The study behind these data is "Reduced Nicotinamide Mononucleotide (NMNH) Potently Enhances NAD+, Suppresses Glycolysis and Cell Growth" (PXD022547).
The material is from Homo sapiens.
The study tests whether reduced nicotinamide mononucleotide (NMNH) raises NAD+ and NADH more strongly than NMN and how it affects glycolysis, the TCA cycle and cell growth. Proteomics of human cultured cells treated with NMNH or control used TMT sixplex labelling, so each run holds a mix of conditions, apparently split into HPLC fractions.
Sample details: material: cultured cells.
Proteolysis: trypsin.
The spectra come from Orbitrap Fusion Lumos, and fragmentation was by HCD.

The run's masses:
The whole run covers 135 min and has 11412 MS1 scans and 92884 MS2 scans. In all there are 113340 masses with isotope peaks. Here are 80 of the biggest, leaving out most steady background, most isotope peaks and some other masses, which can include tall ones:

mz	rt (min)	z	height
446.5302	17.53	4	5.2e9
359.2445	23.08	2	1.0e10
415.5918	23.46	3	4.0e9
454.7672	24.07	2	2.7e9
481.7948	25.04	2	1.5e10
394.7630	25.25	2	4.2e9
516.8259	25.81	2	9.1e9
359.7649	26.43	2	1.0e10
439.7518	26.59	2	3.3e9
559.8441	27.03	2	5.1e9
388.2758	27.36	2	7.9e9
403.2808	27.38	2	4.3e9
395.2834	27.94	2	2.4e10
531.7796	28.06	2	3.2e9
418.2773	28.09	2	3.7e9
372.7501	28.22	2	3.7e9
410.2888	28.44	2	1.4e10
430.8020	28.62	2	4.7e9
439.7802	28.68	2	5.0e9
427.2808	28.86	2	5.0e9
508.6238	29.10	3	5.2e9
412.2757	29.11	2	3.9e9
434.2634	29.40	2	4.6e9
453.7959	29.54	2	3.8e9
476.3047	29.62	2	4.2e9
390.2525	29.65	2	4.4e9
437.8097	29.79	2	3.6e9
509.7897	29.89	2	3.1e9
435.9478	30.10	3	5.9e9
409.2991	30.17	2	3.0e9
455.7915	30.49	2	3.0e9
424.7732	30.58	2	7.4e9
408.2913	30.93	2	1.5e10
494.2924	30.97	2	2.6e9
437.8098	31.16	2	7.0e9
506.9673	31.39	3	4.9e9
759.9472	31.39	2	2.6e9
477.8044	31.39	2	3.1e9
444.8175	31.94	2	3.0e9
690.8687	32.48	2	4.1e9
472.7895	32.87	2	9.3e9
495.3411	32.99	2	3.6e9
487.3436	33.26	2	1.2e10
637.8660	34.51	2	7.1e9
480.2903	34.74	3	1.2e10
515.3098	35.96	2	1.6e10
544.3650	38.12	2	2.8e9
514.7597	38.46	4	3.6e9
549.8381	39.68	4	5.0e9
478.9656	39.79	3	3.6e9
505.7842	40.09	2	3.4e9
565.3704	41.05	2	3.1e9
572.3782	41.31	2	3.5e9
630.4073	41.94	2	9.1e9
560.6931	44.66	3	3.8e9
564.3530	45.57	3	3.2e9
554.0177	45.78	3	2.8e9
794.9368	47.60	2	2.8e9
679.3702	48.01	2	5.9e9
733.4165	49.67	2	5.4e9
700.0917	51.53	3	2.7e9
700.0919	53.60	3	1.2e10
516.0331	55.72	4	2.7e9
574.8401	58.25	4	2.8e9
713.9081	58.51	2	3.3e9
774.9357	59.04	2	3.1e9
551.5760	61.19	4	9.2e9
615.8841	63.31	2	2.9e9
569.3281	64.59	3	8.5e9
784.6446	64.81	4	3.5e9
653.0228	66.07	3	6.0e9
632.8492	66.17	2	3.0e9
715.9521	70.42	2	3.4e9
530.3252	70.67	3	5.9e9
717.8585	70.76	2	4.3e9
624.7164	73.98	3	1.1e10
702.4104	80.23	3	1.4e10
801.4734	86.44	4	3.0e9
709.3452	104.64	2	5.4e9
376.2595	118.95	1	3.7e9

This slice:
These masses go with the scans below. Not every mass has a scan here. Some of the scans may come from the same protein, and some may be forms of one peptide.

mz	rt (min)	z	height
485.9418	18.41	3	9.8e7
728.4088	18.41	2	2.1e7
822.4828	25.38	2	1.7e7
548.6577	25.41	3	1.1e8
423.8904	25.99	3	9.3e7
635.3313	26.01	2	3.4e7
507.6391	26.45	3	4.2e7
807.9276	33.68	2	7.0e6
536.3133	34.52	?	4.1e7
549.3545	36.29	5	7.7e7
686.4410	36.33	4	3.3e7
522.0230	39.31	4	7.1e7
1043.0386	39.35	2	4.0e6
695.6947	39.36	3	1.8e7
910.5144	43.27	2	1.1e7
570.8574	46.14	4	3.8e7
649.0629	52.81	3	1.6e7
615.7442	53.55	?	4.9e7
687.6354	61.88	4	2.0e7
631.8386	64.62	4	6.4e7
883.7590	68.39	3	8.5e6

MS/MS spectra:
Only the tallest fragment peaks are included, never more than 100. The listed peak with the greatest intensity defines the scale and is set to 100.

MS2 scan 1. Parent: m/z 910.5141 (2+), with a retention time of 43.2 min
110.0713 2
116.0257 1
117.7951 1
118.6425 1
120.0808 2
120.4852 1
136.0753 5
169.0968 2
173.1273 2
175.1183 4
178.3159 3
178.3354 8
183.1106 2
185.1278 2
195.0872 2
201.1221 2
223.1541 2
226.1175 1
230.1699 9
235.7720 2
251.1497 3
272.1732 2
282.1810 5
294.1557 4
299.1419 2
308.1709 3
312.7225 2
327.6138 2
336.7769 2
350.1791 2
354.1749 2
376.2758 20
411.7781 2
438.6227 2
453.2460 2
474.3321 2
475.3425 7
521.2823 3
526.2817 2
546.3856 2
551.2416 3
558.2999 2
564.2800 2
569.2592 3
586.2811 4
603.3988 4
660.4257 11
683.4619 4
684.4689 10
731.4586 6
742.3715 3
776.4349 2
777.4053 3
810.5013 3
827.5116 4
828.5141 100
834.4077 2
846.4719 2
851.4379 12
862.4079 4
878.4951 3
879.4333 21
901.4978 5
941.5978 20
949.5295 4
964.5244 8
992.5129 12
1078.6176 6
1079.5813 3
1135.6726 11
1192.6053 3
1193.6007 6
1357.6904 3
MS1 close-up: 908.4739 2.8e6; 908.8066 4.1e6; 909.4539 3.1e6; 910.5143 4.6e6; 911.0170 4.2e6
Assignments: {"110.0713": "H immonium", "169.0968": "internal PA", "173.1273": "internal SL-CO", "183.1106": "internal SL-H2O", "195.0872": "internal GH", "201.1221": "internal SL", "223.1541": "internal HL-CO", "226.1175": "b3-H2O", "230.1699": "intact tag", "251.1497": "internal HL", "282.1810": "internal LPA", "294.1557": "internal VGH", "308.1709": "internal GHL", "354.1749": "internal PAGGA", "376.2758": "y1", "453.2460": "internal PAGGAV", "475.3425": "y2", "546.3856": "y3", "569.2592": "b6-NH3", "586.2811": "b6", "603.3988": "y4", "660.4257": "y5", "731.4586": "y6", "742.3715": "b8", "828.5141": "y7", "851.4379": "a9", "862.4079": "b9-NH3", "879.4333": "b9", "901.4978": "prec-H2O 2+", "941.5978": "y8", "964.5244": "a10", "992.5129": "b10", "1135.6726": "y10"}
Top candidate: VGSLDNVGHLPAGGAVK(tmt)
How sure: 99%
Source protein: Microtubule-associated protein 4 (MAP4, P27816)

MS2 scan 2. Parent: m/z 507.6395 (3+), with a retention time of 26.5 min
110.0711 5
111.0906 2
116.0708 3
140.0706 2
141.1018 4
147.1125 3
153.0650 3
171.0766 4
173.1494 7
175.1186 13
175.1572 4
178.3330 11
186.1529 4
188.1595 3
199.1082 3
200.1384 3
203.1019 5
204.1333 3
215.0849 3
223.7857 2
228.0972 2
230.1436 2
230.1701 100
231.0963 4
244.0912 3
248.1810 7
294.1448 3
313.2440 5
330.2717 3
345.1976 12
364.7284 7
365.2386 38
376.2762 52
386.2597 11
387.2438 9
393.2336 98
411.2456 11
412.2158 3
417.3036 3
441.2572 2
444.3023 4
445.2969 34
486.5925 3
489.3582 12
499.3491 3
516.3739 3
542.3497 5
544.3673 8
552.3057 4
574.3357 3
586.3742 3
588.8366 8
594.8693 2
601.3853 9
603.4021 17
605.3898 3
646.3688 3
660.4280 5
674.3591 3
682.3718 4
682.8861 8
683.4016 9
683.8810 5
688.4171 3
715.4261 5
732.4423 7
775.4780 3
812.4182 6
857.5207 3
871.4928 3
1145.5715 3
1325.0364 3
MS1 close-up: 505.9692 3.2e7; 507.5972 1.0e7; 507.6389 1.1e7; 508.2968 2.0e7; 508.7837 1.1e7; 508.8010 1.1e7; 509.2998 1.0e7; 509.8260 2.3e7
Assignments: {"230.1701": "intact tag", "376.2762": "y1", "417.3036": "a2", "445.2969": "b2", "489.3582": "y2", "516.3739": "a3", "544.3673": "b3", "586.3742": "y3-NH3", "601.3853": "b4", "603.4021": "y3", "688.4171": "b5", "732.4423": "y4"}
Top candidate: SK(tmt)VGSTENIK(tmt)
How sure: 99%
Source protein: Microtubule-associated protein 4 (MAP4, P27816)

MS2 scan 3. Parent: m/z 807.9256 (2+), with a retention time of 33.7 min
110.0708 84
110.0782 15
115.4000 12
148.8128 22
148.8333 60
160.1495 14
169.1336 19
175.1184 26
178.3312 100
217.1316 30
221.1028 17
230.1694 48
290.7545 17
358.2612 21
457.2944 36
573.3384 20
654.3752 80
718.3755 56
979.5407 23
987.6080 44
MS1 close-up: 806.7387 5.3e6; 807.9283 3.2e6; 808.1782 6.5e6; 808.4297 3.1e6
Assignments: no assignments
Top candidate: unassigned

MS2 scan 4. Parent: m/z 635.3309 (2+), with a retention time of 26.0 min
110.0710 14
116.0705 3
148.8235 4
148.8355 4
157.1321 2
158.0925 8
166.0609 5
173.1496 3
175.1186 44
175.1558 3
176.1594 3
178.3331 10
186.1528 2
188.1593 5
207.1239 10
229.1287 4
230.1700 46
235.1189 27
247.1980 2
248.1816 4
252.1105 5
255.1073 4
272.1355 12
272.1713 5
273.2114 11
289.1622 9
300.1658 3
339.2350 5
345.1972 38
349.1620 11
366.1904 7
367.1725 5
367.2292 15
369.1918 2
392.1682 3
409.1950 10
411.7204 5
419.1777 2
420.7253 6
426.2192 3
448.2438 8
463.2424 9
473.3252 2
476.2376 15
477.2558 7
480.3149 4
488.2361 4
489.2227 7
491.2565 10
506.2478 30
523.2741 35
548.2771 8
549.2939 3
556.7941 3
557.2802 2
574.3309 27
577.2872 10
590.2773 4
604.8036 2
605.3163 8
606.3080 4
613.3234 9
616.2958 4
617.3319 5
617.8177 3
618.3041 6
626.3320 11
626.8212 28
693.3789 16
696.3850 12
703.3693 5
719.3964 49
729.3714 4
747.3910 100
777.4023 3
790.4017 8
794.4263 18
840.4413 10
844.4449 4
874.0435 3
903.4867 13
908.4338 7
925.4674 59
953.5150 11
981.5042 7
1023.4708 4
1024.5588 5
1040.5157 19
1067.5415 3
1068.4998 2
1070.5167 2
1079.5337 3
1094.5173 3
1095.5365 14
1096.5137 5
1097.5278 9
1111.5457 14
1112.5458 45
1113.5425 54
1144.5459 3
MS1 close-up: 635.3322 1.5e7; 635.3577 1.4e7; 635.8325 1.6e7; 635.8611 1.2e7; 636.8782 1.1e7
Assignments: {"110.0710": "H immonium", "158.0925": "y1-NH3", "175.1186": "y1", "207.1239": "internal PH-CO", "230.1700": "intact tag", "235.1189": "internal PH", "252.1105": "internal HN", "272.1355": "y2-NH3", "289.1622": "y2", "345.1972": "b1", "349.1620": "internal PHN", "409.1950": "y3-NH3", "426.2192": "y3", "448.2438": "a2", "463.2424": "y8 2+", "476.2376": "b2", "491.2565": "b7 2+", "506.2478": "y4-NH3", "523.2741": "y4", "548.2771": "b8 2+", "549.2939": "a3", "577.2872": "b3", "616.2958": "b4-H2O", "626.3320": "prec-H2O 2+", "626.8212": "prec-NH3 2+", "693.3789": "y6", "719.3964": "a5", "747.3910": "b5", "777.4023": "y7-NH3", "794.4263": "y7", "844.4449": "b6", "908.4338": "y8-NH3", "925.4674": "y8", "981.5042": "b7", "1095.5365": "b8"}
Top candidate: (tmt)-DMTGLPHNR
How sure: 99%
Source protein: Arf-GAP domain and FG repeat-containing protein 1 (AGFG1, P52594)
Likely also present: (tmt)-HITDSGLAAR, 2+, precursor 635.36. Ions: b2 480.3149, y6 574.3309, b4 696.3850, y8 790.4017, b6 840.4413, y9 903.4867, b8 1024.5588

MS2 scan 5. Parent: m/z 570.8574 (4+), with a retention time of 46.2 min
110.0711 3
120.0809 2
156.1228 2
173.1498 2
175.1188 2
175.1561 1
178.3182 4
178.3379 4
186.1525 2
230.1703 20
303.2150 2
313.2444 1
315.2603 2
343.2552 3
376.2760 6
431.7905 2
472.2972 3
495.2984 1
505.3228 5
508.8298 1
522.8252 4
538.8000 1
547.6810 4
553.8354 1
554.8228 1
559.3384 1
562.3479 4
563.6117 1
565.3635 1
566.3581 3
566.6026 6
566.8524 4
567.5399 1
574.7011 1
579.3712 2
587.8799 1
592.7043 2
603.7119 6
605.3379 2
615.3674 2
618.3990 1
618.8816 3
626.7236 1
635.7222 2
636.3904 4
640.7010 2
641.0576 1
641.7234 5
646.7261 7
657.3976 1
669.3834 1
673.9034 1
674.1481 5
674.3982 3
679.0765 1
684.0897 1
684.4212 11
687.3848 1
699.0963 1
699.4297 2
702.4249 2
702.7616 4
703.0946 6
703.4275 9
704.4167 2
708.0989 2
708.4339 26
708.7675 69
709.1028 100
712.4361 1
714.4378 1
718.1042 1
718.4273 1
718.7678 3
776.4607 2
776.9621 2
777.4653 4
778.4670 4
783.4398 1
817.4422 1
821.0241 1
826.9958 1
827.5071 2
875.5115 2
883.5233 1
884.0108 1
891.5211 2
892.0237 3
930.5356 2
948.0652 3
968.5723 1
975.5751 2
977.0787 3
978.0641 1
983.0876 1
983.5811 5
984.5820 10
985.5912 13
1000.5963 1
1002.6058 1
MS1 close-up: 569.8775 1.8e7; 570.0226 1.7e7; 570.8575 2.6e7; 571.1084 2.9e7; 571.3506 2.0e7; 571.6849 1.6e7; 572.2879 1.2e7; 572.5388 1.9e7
Assignments: {"120.0809": "F immonium", "230.1703": "intact tag", "315.2603": "a1", "343.2552": "b1", "376.2760": "y1", "431.7905": "y3 2+", "472.2972": "b2", "505.3228": "y2", "522.8252": "b5 2+", "553.8354": "y5-NH3 2+", "562.3479": "y5 2+", "566.3581": "prec-H2O 4+", "566.6026": "prec-NH3 4+", "566.8524": "prec-NH3 4+ isotope", "574.7011": "y8 3+", "579.3712": "b6 2+", "592.7043": "b9 3+", "603.7119": "y9 3+", "618.8816": "y6 2+", "635.7222": "b10 3+", "636.3904": "b7 2+", "646.7261": "y10 3+", "669.3834": "b4-H2O", "687.3848": "b4"}
Top candidate: (tmt)-IESQK(tmt)LNFK(tmt)EK(tmt)
How sure: 90%
Source protein: Microtubule-associated protein 4 (MAP4, P27816)

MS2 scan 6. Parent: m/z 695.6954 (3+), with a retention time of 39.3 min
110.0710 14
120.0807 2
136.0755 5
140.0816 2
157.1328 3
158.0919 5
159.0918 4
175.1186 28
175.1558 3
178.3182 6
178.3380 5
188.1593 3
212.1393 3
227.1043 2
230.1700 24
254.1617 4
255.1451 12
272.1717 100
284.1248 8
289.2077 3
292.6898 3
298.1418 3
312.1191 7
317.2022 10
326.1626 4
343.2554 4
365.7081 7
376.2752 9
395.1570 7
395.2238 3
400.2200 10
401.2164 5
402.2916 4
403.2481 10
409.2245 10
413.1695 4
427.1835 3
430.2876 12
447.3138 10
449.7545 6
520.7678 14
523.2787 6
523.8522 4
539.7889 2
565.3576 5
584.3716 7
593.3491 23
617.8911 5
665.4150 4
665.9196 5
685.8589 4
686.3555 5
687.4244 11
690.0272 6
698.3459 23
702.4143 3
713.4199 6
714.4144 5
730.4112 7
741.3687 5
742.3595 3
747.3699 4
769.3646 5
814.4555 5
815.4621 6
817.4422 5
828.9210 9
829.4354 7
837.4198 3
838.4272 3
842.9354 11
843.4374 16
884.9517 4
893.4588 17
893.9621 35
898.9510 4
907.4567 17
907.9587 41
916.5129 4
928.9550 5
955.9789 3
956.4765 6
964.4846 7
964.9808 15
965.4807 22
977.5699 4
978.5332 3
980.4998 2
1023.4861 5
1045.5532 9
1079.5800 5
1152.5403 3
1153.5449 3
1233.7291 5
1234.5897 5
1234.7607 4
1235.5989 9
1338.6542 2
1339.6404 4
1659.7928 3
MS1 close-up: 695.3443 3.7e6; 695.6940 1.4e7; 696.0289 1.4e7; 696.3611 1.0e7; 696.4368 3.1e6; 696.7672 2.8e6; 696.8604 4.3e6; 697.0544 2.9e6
Assignments: {"110.0710": "H immonium", "136.0755": "Y immonium", "158.0919": "y1-NH3", "159.0918": "W immonium", "175.1186": "y1", "227.1043": "internal EP", "230.1700": "intact tag", "254.1617": "y2-H2O", "255.1451": "y2-NH3", "272.1717": "y2", "289.2077": "a1", "298.1418": "internal PAE", "317.2022": "b1", "365.7081": "b4 2+", "400.2200": "b5-H2O 2+", "401.2164": "y3", "402.2916": "a2", "409.2245": "b5 2+", "427.1835": "internal PAEE", "430.2876": "b2", "449.7545": "b6-H2O 2+", "520.7678": "y8 2+", "523.2787": "b7 2+", "565.3576": "a3", "593.3491": "b3", "685.8589": "b9-NH3 2+", "686.3555": "b9-NH3 2+ isotope", "690.0272": "prec-NH3 3+", "698.3459": "y6", "702.4143": "a4", "730.4112": "b4", "817.4422": "b5", "837.4198": "y7-NH3", "838.4272": "y7-NH3 isotope", "842.9354": "b12 2+", "843.4374": "b12 2+ isotope", "884.9517": "y14 2+", "898.9510": "b13-NH3 2+", "907.4567": "b13 2+", "916.5129": "b6", "955.9789": "b14 2+", "956.4765": "b14 2+ isotope", "1045.5532": "b7", "1152.5403": "y9-NH3", "1153.5449": "y9-NH3 isotope", "1338.6542": "y11-NH3"}
Top candidate: (tmt)-SLYHSVEWRPAEEPR
How sure: 99%
Source protein: Procollagen galactosyltransferase 1 (COLGALT1, Q8NBJ5)

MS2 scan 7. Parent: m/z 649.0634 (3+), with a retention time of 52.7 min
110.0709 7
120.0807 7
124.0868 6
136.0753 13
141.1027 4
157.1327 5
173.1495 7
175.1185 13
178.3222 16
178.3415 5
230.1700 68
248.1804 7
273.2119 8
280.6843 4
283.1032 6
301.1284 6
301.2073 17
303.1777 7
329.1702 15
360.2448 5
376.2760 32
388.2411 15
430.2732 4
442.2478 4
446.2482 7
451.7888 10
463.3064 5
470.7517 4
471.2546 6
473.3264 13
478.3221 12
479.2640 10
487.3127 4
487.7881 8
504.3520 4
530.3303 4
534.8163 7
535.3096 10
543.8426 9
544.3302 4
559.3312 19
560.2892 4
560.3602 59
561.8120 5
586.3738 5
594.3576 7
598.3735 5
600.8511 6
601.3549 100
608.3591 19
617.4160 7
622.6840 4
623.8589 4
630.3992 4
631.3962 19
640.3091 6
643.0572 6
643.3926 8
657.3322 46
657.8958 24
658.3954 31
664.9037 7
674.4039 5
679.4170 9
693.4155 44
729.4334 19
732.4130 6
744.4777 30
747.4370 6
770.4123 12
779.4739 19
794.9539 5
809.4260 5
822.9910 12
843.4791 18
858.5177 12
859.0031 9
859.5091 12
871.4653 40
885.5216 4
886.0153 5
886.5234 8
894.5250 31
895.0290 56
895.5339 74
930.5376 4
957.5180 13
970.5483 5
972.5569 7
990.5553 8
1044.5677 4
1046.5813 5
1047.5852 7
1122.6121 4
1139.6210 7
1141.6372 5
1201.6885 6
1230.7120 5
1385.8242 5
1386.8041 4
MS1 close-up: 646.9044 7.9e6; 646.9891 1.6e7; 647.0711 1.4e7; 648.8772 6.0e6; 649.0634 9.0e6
Assignments: {"230.1700": "intact tag", "273.2119": "a1", "280.6843": "y3 2+", "301.2073": "b1", "360.2448": "a2", "376.2760": "y1", "388.2411": "b2", "463.3064": "y2", "478.3221": "b5 2+", "543.8426": "b6 2+", "560.3602": "y3", "598.3735": "b4", "601.3549": "b7 2+", "631.3962": "y4", "643.0572": "prec-H2O 3+", "643.3926": "prec-NH3 3+", "657.8958": "b8 2+", "658.3954": "b8 2+ isotope", "674.4039": "y8 2+", "693.4155": "b9 2+", "744.4777": "y5", "779.4739": "y10 2+", "822.9910": "y11 2+", "859.5091": "y6", "990.5553": "y7", "1201.6885": "b7", "1385.8242": "b9"}
Top candidate: (tmt)-ASPIK(tmt)MDLAPSK(tmt)
How sure: 99%
Source protein: Microtubule-associated protein 4 (MAP4, P27816)

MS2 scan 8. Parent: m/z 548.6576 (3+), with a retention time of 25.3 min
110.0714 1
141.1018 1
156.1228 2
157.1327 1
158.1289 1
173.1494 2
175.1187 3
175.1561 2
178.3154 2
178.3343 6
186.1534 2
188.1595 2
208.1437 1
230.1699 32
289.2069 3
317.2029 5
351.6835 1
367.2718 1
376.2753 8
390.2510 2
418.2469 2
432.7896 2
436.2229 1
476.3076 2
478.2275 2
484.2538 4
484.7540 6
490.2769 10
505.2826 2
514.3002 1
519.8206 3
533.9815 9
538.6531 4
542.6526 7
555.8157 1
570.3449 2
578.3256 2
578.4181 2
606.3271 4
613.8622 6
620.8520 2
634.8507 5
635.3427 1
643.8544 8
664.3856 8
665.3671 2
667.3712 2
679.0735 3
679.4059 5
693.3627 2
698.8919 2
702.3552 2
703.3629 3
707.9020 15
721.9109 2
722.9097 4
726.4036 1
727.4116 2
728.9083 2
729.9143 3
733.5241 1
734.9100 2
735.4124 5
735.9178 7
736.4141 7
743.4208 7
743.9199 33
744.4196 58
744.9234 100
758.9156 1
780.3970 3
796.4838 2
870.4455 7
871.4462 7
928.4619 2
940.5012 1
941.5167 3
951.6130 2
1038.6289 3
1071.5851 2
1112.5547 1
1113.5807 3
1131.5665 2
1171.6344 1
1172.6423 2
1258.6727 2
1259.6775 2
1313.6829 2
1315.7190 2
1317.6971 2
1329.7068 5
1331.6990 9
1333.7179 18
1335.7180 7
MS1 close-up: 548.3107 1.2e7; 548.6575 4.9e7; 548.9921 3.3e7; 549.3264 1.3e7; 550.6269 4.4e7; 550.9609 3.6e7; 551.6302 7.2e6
Assignments: {"230.1699": "intact tag", "289.2069": "a1", "317.2029": "b1", "367.2718": "y2 2+", "376.2753": "y1", "390.2510": "a2", "418.2469": "b2", "432.7896": "y3 2+", "476.3076": "y4 2+", "505.2826": "b3", "519.8206": "y5 2+", "542.6526": "prec-H2O 3+", "570.3449": "y6 2+", "606.3271": "b4", "613.8622": "y7 2+", "634.8507": "b8 2+", "664.3856": "y8 2+", "665.3671": "a5", "693.3627": "b5", "733.5241": "y2", "780.3970": "b6", "951.6130": "y4", "1038.6289": "y5"}
Top candidate: (tmt)-STSTSSMK(tmt)K(tmt)
How sure: 90%
Source protein: Microtubule-associated protein 4 (MAP4, P27816)

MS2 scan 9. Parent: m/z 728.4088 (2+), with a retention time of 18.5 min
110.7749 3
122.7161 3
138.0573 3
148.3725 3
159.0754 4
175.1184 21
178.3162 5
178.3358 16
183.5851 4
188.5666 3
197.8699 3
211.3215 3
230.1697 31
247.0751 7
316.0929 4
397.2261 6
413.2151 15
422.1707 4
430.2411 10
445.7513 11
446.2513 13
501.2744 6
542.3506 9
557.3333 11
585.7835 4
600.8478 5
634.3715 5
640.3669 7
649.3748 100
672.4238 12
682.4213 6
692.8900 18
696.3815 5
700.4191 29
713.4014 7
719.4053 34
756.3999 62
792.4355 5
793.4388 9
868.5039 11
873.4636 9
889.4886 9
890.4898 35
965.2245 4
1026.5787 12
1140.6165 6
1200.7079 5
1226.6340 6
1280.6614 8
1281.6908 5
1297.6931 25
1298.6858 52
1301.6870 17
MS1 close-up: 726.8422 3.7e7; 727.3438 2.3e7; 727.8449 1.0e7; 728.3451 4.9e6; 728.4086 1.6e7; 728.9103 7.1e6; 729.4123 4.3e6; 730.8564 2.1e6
Assignments: {"159.0754": "b2", "175.1184": "y1", "230.1697": "intact tag", "413.2151": "y4-NH3", "430.2411": "y4", "501.2744": "y5", "542.3506": "internal PSK(tmt)", "557.3333": "y9 2+", "600.8478": "y10 2+", "640.3669": "y11-H2O 2+", "649.3748": "y11 2+", "672.4238": "a5", "692.8900": "y12 2+", "700.4191": "b5", "719.4053": "prec-H2O 2+", "756.3999": "y8", "868.5039": "b7", "1026.5787": "b9", "1281.6908": "b12"}
Top candidate: ASPSK(tmt)PASAPASR
How sure: 99%
Source protein: Microtubule-associated protein 4 (MAP4, P27816)

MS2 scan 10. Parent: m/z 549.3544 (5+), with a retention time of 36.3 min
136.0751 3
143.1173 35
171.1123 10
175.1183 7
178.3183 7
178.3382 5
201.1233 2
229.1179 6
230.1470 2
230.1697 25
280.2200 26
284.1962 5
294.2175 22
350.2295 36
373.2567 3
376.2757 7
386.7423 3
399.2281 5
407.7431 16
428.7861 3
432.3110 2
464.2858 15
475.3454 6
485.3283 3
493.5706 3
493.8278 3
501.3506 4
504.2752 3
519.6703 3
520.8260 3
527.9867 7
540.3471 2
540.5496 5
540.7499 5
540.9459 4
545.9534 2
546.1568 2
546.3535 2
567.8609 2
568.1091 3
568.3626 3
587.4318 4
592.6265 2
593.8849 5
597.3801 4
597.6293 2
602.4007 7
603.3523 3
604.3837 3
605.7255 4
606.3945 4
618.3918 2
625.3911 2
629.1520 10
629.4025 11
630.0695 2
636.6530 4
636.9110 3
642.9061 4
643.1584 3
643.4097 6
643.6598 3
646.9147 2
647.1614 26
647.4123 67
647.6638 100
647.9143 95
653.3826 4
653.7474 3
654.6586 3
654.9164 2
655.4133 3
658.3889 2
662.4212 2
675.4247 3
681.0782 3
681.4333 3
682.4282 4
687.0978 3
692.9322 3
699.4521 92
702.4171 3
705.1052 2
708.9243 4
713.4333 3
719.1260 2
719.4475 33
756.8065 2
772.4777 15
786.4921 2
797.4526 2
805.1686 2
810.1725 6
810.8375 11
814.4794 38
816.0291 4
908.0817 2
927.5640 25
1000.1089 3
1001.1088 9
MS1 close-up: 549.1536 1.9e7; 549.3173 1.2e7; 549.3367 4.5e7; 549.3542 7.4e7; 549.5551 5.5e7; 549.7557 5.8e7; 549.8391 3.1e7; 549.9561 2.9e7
Assignments: {"230.1697": "intact tag", "294.2175": "b1 2+", "376.2757": "y1", "386.7423": "y5 2+", "428.7861": "b4 2+", "475.3454": "y2", "485.3283": "b5 2+", "519.6703": "b8 3+", "545.9534": "prec-NH3 5+", "546.1568": "prec-NH3 5+ isotope", "546.3535": "prec-NH3 5+ 2nd isotope", "587.4318": "b1", "593.8849": "y7 2+", "604.3837": "y3", "675.4247": "y4", "687.0978": "y13 3+", "708.9243": "y9 2+", "719.4475": "y14 3+", "756.8065": "b13 3+", "772.4777": "y5"}
Top candidate: (tmt)-K(tmt)PTAIK(tmt)TEGK(tmt)PAEVK(tmt)
How sure: 90%
Source protein: Microtubule-associated protein 4 (MAP4, P27816)

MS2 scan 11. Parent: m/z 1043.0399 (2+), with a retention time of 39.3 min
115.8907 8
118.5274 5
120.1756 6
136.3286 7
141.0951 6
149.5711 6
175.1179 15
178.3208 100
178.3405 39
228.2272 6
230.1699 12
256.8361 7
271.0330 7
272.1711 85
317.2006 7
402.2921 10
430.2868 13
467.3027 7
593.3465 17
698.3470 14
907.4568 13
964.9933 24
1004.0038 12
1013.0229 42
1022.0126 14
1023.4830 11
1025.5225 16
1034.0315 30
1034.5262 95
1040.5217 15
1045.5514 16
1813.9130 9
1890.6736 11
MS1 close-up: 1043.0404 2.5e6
The same neutral mass as scan 6, in a different charge state and at about the same time. Recurring here: that scan's b1, b2, b3, b7, b13 2+, y1, y2 and y6.
Assignments: {"175.1179": "y1", "230.1699": "intact tag", "272.1711": "y2", "317.2006": "b1", "402.2921": "a2", "430.2868": "b2", "593.3465": "b3", "698.3470": "y6", "907.4568": "b13 2+", "1023.4830": "y8-NH3", "1034.0315": "prec-H2O 2+", "1034.5262": "prec-NH3 2+", "1040.5217": "y8", "1045.5514": "b7", "1813.9130": "b13"}
Top candidate: (tmt)-SLYHSVEWRPAEEPR
How sure: 99%
Source protein: Procollagen galactosyltransferase 1 (COLGALT1, Q8NBJ5)

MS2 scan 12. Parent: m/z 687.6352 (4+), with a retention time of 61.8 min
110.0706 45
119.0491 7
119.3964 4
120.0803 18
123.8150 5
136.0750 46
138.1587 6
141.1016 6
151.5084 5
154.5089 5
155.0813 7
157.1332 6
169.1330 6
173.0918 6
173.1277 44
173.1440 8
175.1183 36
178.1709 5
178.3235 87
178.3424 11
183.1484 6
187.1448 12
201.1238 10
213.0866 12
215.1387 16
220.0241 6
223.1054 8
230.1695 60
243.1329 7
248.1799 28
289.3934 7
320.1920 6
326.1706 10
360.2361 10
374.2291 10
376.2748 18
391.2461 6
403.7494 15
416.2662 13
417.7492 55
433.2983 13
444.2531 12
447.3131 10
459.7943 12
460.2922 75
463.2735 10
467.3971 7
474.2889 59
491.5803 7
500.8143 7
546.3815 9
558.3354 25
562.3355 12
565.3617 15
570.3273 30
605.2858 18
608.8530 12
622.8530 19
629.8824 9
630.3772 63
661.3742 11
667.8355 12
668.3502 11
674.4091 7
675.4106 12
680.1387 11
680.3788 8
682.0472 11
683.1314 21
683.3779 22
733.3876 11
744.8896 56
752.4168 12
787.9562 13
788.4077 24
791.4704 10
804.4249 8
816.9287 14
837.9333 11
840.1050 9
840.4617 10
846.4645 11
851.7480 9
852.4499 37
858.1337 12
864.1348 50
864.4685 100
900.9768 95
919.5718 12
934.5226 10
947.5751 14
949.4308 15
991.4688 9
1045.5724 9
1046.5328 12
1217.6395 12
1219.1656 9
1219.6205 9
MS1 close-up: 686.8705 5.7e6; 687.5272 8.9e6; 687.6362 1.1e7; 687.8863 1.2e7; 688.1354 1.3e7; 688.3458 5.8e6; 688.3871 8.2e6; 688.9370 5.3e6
Assignments: {"175.1183": "y1", "230.1695": "intact tag", "374.2291": "b2 2+", "416.2662": "y5 2+", "417.7492": "b3 2+", "474.2889": "b4 2+", "558.3354": "b6 2+", "622.8530": "b7 2+", "630.3772": "y9 2+", "683.1314": "prec-H2O 4+", "683.3779": "prec-NH3 4+", "744.8896": "b9 2+", "752.4168": "y11 2+", "788.4077": "b10 2+", "816.9287": "y12 2+", "837.9333": "b11 2+", "852.4499": "y13 2+", "900.9768": "y14 2+", "919.5718": "a4", "947.5751": "b4"}
Top candidate: (tmt)-K(tmt)C(cam)SLPAEEDSVLEK(tmt)LGER
How sure: 99%
Source protein: Microtubule-associated protein 4 (MAP4, P27816)

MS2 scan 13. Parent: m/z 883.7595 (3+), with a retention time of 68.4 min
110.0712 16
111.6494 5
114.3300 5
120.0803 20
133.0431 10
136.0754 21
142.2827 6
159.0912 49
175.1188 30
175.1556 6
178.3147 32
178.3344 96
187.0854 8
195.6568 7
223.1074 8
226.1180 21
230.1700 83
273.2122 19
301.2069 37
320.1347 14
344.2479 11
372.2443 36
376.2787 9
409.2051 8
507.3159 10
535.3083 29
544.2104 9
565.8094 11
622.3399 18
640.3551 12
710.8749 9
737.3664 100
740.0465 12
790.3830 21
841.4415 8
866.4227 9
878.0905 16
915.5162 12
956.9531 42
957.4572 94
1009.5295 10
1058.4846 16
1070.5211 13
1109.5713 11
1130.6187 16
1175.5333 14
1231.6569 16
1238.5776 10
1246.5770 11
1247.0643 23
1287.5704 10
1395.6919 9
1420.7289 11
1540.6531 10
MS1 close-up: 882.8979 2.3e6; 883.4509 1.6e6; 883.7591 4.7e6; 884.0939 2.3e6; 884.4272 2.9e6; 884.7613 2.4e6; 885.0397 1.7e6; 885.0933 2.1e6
Assignments: {"120.0803": "F immonium", "133.0431": "C(cam) immonium", "136.0754": "Y immonium", "159.0912": "W immonium", "175.1188": "y1", "230.1700": "intact tag", "273.2122": "a1", "301.2069": "b1", "344.2479": "a2", "372.2443": "b2", "507.3159": "a3", "535.3083": "b3", "565.8094": "y7 2+", "622.3399": "b4", "737.3664": "b5", "790.3830": "y11 2+", "866.4227": "b6-H2O", "878.0905": "prec-NH3 3+", "915.5162": "y5", "956.9531": "y13 2+", "957.4572": "y13 2+ isotope", "1070.5211": "b7", "1130.6187": "y7", "1231.6569": "y8", "1287.5704": "b9"}
Top candidate: (tmt)-AAYSN(deam)FWC(cam)GMTSQGYYK(tmt)R
How sure: 99%
Source protein: Procollagen galactosyltransferase 1 (COLGALT1, Q8NBJ5)

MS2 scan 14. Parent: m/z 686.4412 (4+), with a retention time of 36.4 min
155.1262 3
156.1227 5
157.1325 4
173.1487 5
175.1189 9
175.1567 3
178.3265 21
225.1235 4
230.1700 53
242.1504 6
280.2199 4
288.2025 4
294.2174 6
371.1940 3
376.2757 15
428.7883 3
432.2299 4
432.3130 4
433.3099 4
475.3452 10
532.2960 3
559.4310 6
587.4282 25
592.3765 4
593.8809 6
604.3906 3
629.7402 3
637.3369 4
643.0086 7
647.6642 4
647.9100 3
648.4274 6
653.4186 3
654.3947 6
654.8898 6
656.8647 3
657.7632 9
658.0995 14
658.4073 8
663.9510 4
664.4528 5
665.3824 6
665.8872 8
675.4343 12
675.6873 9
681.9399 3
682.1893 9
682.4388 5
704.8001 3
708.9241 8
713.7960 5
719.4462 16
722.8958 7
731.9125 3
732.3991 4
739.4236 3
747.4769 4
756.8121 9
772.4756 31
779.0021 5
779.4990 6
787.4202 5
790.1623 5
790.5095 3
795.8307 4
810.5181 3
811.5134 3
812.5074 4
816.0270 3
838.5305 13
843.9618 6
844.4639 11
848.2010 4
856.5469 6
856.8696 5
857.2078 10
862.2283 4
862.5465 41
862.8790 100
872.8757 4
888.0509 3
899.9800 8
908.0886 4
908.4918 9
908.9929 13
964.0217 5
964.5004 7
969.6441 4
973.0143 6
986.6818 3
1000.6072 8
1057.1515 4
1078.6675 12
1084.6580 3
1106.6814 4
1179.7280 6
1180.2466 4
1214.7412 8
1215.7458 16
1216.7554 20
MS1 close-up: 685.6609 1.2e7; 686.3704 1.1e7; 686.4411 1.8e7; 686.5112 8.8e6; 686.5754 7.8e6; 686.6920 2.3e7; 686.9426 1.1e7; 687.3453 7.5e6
Same neutral mass as scan 10, at another charge and at about the same time. The peaks in common include that scan's y1, y2, y3, y4, y5, y7 2+, y9 2+ and y14 3+.
Assignments: {"230.1700": "intact tag", "294.2174": "b1 2+", "376.2757": "y1", "428.7883": "b4 2+", "475.3452": "y2", "559.4310": "a1", "587.4282": "b1", "593.8809": "y7 2+", "604.3906": "y3", "629.7402": "y11 3+", "653.4186": "y12 3+", "657.7632": "b10 3+", "658.0995": "b10 3+ isotope", "658.4073": "y8 2+", "663.9510": "b6 2+", "664.4528": "b6 2+ isotope", "675.4343": "y4", "681.9399": "prec-H2O 4+", "682.1893": "prec-NH3 4+", "682.4388": "prec-NH3 4+ isotope", "708.9241": "y9 2+", "713.7960": "b12 3+", "719.4462": "y14 3+", "756.8121": "b13 3+", "772.4756": "y5", "779.0021": "b8 2+", "779.4990": "b8 2+ isotope", "969.6441": "b5", "1078.6675": "y14 2+"}
Top candidate: (tmt)-K(tmt)PTAIK(tmt)TEGK(tmt)PAEVK(tmt)
How sure: 99%
Source protein: Microtubule-associated protein 4 (MAP4, P27816)

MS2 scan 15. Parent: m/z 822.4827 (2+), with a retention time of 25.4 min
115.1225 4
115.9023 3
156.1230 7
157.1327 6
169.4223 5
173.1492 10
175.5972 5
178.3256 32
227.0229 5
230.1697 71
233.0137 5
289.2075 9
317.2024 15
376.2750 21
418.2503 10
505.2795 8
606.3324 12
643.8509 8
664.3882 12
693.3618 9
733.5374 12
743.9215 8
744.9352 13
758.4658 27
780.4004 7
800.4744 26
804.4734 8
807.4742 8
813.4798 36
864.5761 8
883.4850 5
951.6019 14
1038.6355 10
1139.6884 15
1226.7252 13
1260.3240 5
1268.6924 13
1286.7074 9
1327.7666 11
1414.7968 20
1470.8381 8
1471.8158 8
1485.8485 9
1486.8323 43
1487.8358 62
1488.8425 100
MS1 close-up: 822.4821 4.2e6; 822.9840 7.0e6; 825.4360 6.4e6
Same neutral mass as scan 8, at another charge and at about the same time. Recurring here: that scan's b4, b5, b6, y1, y2, y4, y5 and y8 2+.
Assignments: {"230.1697": "intact tag", "289.2075": "a1", "317.2024": "b1", "376.2750": "y1", "418.2503": "b2", "505.2795": "b3", "606.3324": "b4", "664.3882": "y8 2+", "693.3618": "b5", "733.5374": "y2", "780.4004": "b6", "813.4798": "prec-H2O 2+", "864.5761": "y3", "951.6019": "y4", "1038.6355": "y5", "1139.6884": "y6", "1226.7252": "y7", "1268.6924": "b8", "1327.7666": "y8"}
Top candidate: (tmt)-STSTSSMK(tmt)K(tmt)
How sure: 99%
Source protein: Microtubule-associated protein 4 (MAP4, P27816)

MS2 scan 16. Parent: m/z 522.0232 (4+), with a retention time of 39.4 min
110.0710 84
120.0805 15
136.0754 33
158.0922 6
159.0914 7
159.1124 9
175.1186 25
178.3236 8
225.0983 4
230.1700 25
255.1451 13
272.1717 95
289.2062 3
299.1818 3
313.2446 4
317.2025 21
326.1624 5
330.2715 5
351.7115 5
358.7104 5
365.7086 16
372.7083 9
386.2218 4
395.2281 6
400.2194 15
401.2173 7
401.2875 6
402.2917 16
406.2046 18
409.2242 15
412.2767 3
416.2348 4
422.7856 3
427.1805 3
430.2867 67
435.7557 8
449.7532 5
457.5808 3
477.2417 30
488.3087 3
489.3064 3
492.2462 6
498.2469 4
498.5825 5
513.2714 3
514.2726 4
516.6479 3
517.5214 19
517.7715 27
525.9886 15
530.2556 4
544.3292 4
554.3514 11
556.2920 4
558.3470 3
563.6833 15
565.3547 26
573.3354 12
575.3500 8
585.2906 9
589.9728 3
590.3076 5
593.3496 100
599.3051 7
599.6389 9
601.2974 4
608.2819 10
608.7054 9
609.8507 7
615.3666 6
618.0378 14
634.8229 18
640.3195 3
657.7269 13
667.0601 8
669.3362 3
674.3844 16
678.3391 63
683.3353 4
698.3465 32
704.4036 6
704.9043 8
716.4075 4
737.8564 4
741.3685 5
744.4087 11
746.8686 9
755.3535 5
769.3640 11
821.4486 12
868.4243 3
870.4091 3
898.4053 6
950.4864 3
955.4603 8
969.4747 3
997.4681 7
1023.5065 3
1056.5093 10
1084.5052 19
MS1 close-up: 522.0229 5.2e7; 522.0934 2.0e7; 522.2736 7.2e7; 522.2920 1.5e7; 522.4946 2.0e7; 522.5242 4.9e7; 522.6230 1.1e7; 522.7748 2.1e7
The same neutral mass as scan 6, in a different charge state and at about the same time. Shared peaks include that scan's b2, b3, b4 2+, b5 2+, y1, y2, y3 and y6.
Assignments: {"110.0710": "H immonium", "136.0754": "Y immonium", "158.0922": "y1-NH3", "159.0914": "W immonium", "175.1186": "y1", "225.0983": "internal HS", "230.1700": "intact tag", "255.1451": "y2-NH3", "272.1717": "y2", "289.2062": "a1", "317.2025": "b1", "365.7086": "b4 2+", "400.2194": "b5-H2O 2+", "401.2173": "y3", "402.2917": "a2", "409.2242": "b5 2+", "412.2767": "b2-H2O", "427.1805": "internal PAEE", "430.2867": "b2", "449.7532": "b6-H2O 2+", "498.2469": "y12 3+", "498.5825": "y12 3+ isotope", "514.2726": "b7-H2O 2+", "517.5214": "prec-H2O 4+", "517.7715": "prec-NH3 4+", "530.2556": "y4", "565.3547": "a3", "585.2906": "y9 2+", "593.3496": "b3", "601.2974": "y5", "634.8229": "y10 2+", "669.3362": "y11-H2O 2+", "678.3391": "y11 2+", "698.3465": "y6", "737.8564": "y12-H2O 2+", "746.8686": "y12 2+", "1023.5065": "y8-NH3"}
Top candidate: (tmt)-SLYHSVEWRPAEEPR
How sure: 99%
Source protein: Procollagen galactosyltransferase 1 (COLGALT1, Q8NBJ5)

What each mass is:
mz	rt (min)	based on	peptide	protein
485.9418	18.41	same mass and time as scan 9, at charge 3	ASPSK(tmt)PASAPASR	MAP4
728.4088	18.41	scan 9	ASPSK(tmt)PASAPASR	MAP4
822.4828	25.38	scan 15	(tmt)-STSTSSMK(tmt)K(tmt)	MAP4
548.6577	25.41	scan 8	(tmt)-STSTSSMK(tmt)K(tmt)	MAP4
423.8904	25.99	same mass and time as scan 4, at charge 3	(tmt)-DMTGLPHNR	AGFG1
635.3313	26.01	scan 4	(tmt)-DMTGLPHNR	AGFG1
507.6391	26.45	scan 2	SK(tmt)VGSTENIK(tmt)	MAP4
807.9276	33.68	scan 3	not assigned	-
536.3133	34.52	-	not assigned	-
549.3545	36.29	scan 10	(tmt)-K(tmt)PTAIK(tmt)TEGK(tmt)PAEVK(tmt)	MAP4
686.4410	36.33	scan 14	(tmt)-K(tmt)PTAIK(tmt)TEGK(tmt)PAEVK(tmt)	MAP4
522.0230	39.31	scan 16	(tmt)-SLYHSVEWRPAEEPR	COLGALT1
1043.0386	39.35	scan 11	(tmt)-SLYHSVEWRPAEEPR	COLGALT1
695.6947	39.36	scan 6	(tmt)-SLYHSVEWRPAEEPR	COLGALT1
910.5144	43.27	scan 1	VGSLDNVGHLPAGGAVK(tmt)	MAP4
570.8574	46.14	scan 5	(tmt)-IESQK(tmt)LNFK(tmt)EK(tmt)	MAP4
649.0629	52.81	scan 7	(tmt)-ASPIK(tmt)MDLAPSK(tmt)	MAP4
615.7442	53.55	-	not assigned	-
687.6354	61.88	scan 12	(tmt)-K(tmt)C(cam)SLPAEEDSVLEK(tmt)LGER	MAP4
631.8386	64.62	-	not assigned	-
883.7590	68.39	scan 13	(tmt)-AAYSN(deam)FWC(cam)GMTSQGYYK(tmt)R	COLGALT1

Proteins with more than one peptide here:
- Scans 1, 2, 5, 7, 8, 9, 10, 12, 14 and 15: 8 peptides of Microtubule-associated protein 4 (MAP4, P27816). These scans cover residues 357-368, 634-651, 786-798, 833-847, 863-871, 937-946, 1056-1066 and 1071-1087 of its 1152 residues.
- Scans 6, 11, 13 and 16: 2 peptides of Procollagen galactosyltransferase 1 (COLGALT1, Q8NBJ5). These scans cover residues 110-124 and 196-213 of its 622 residues.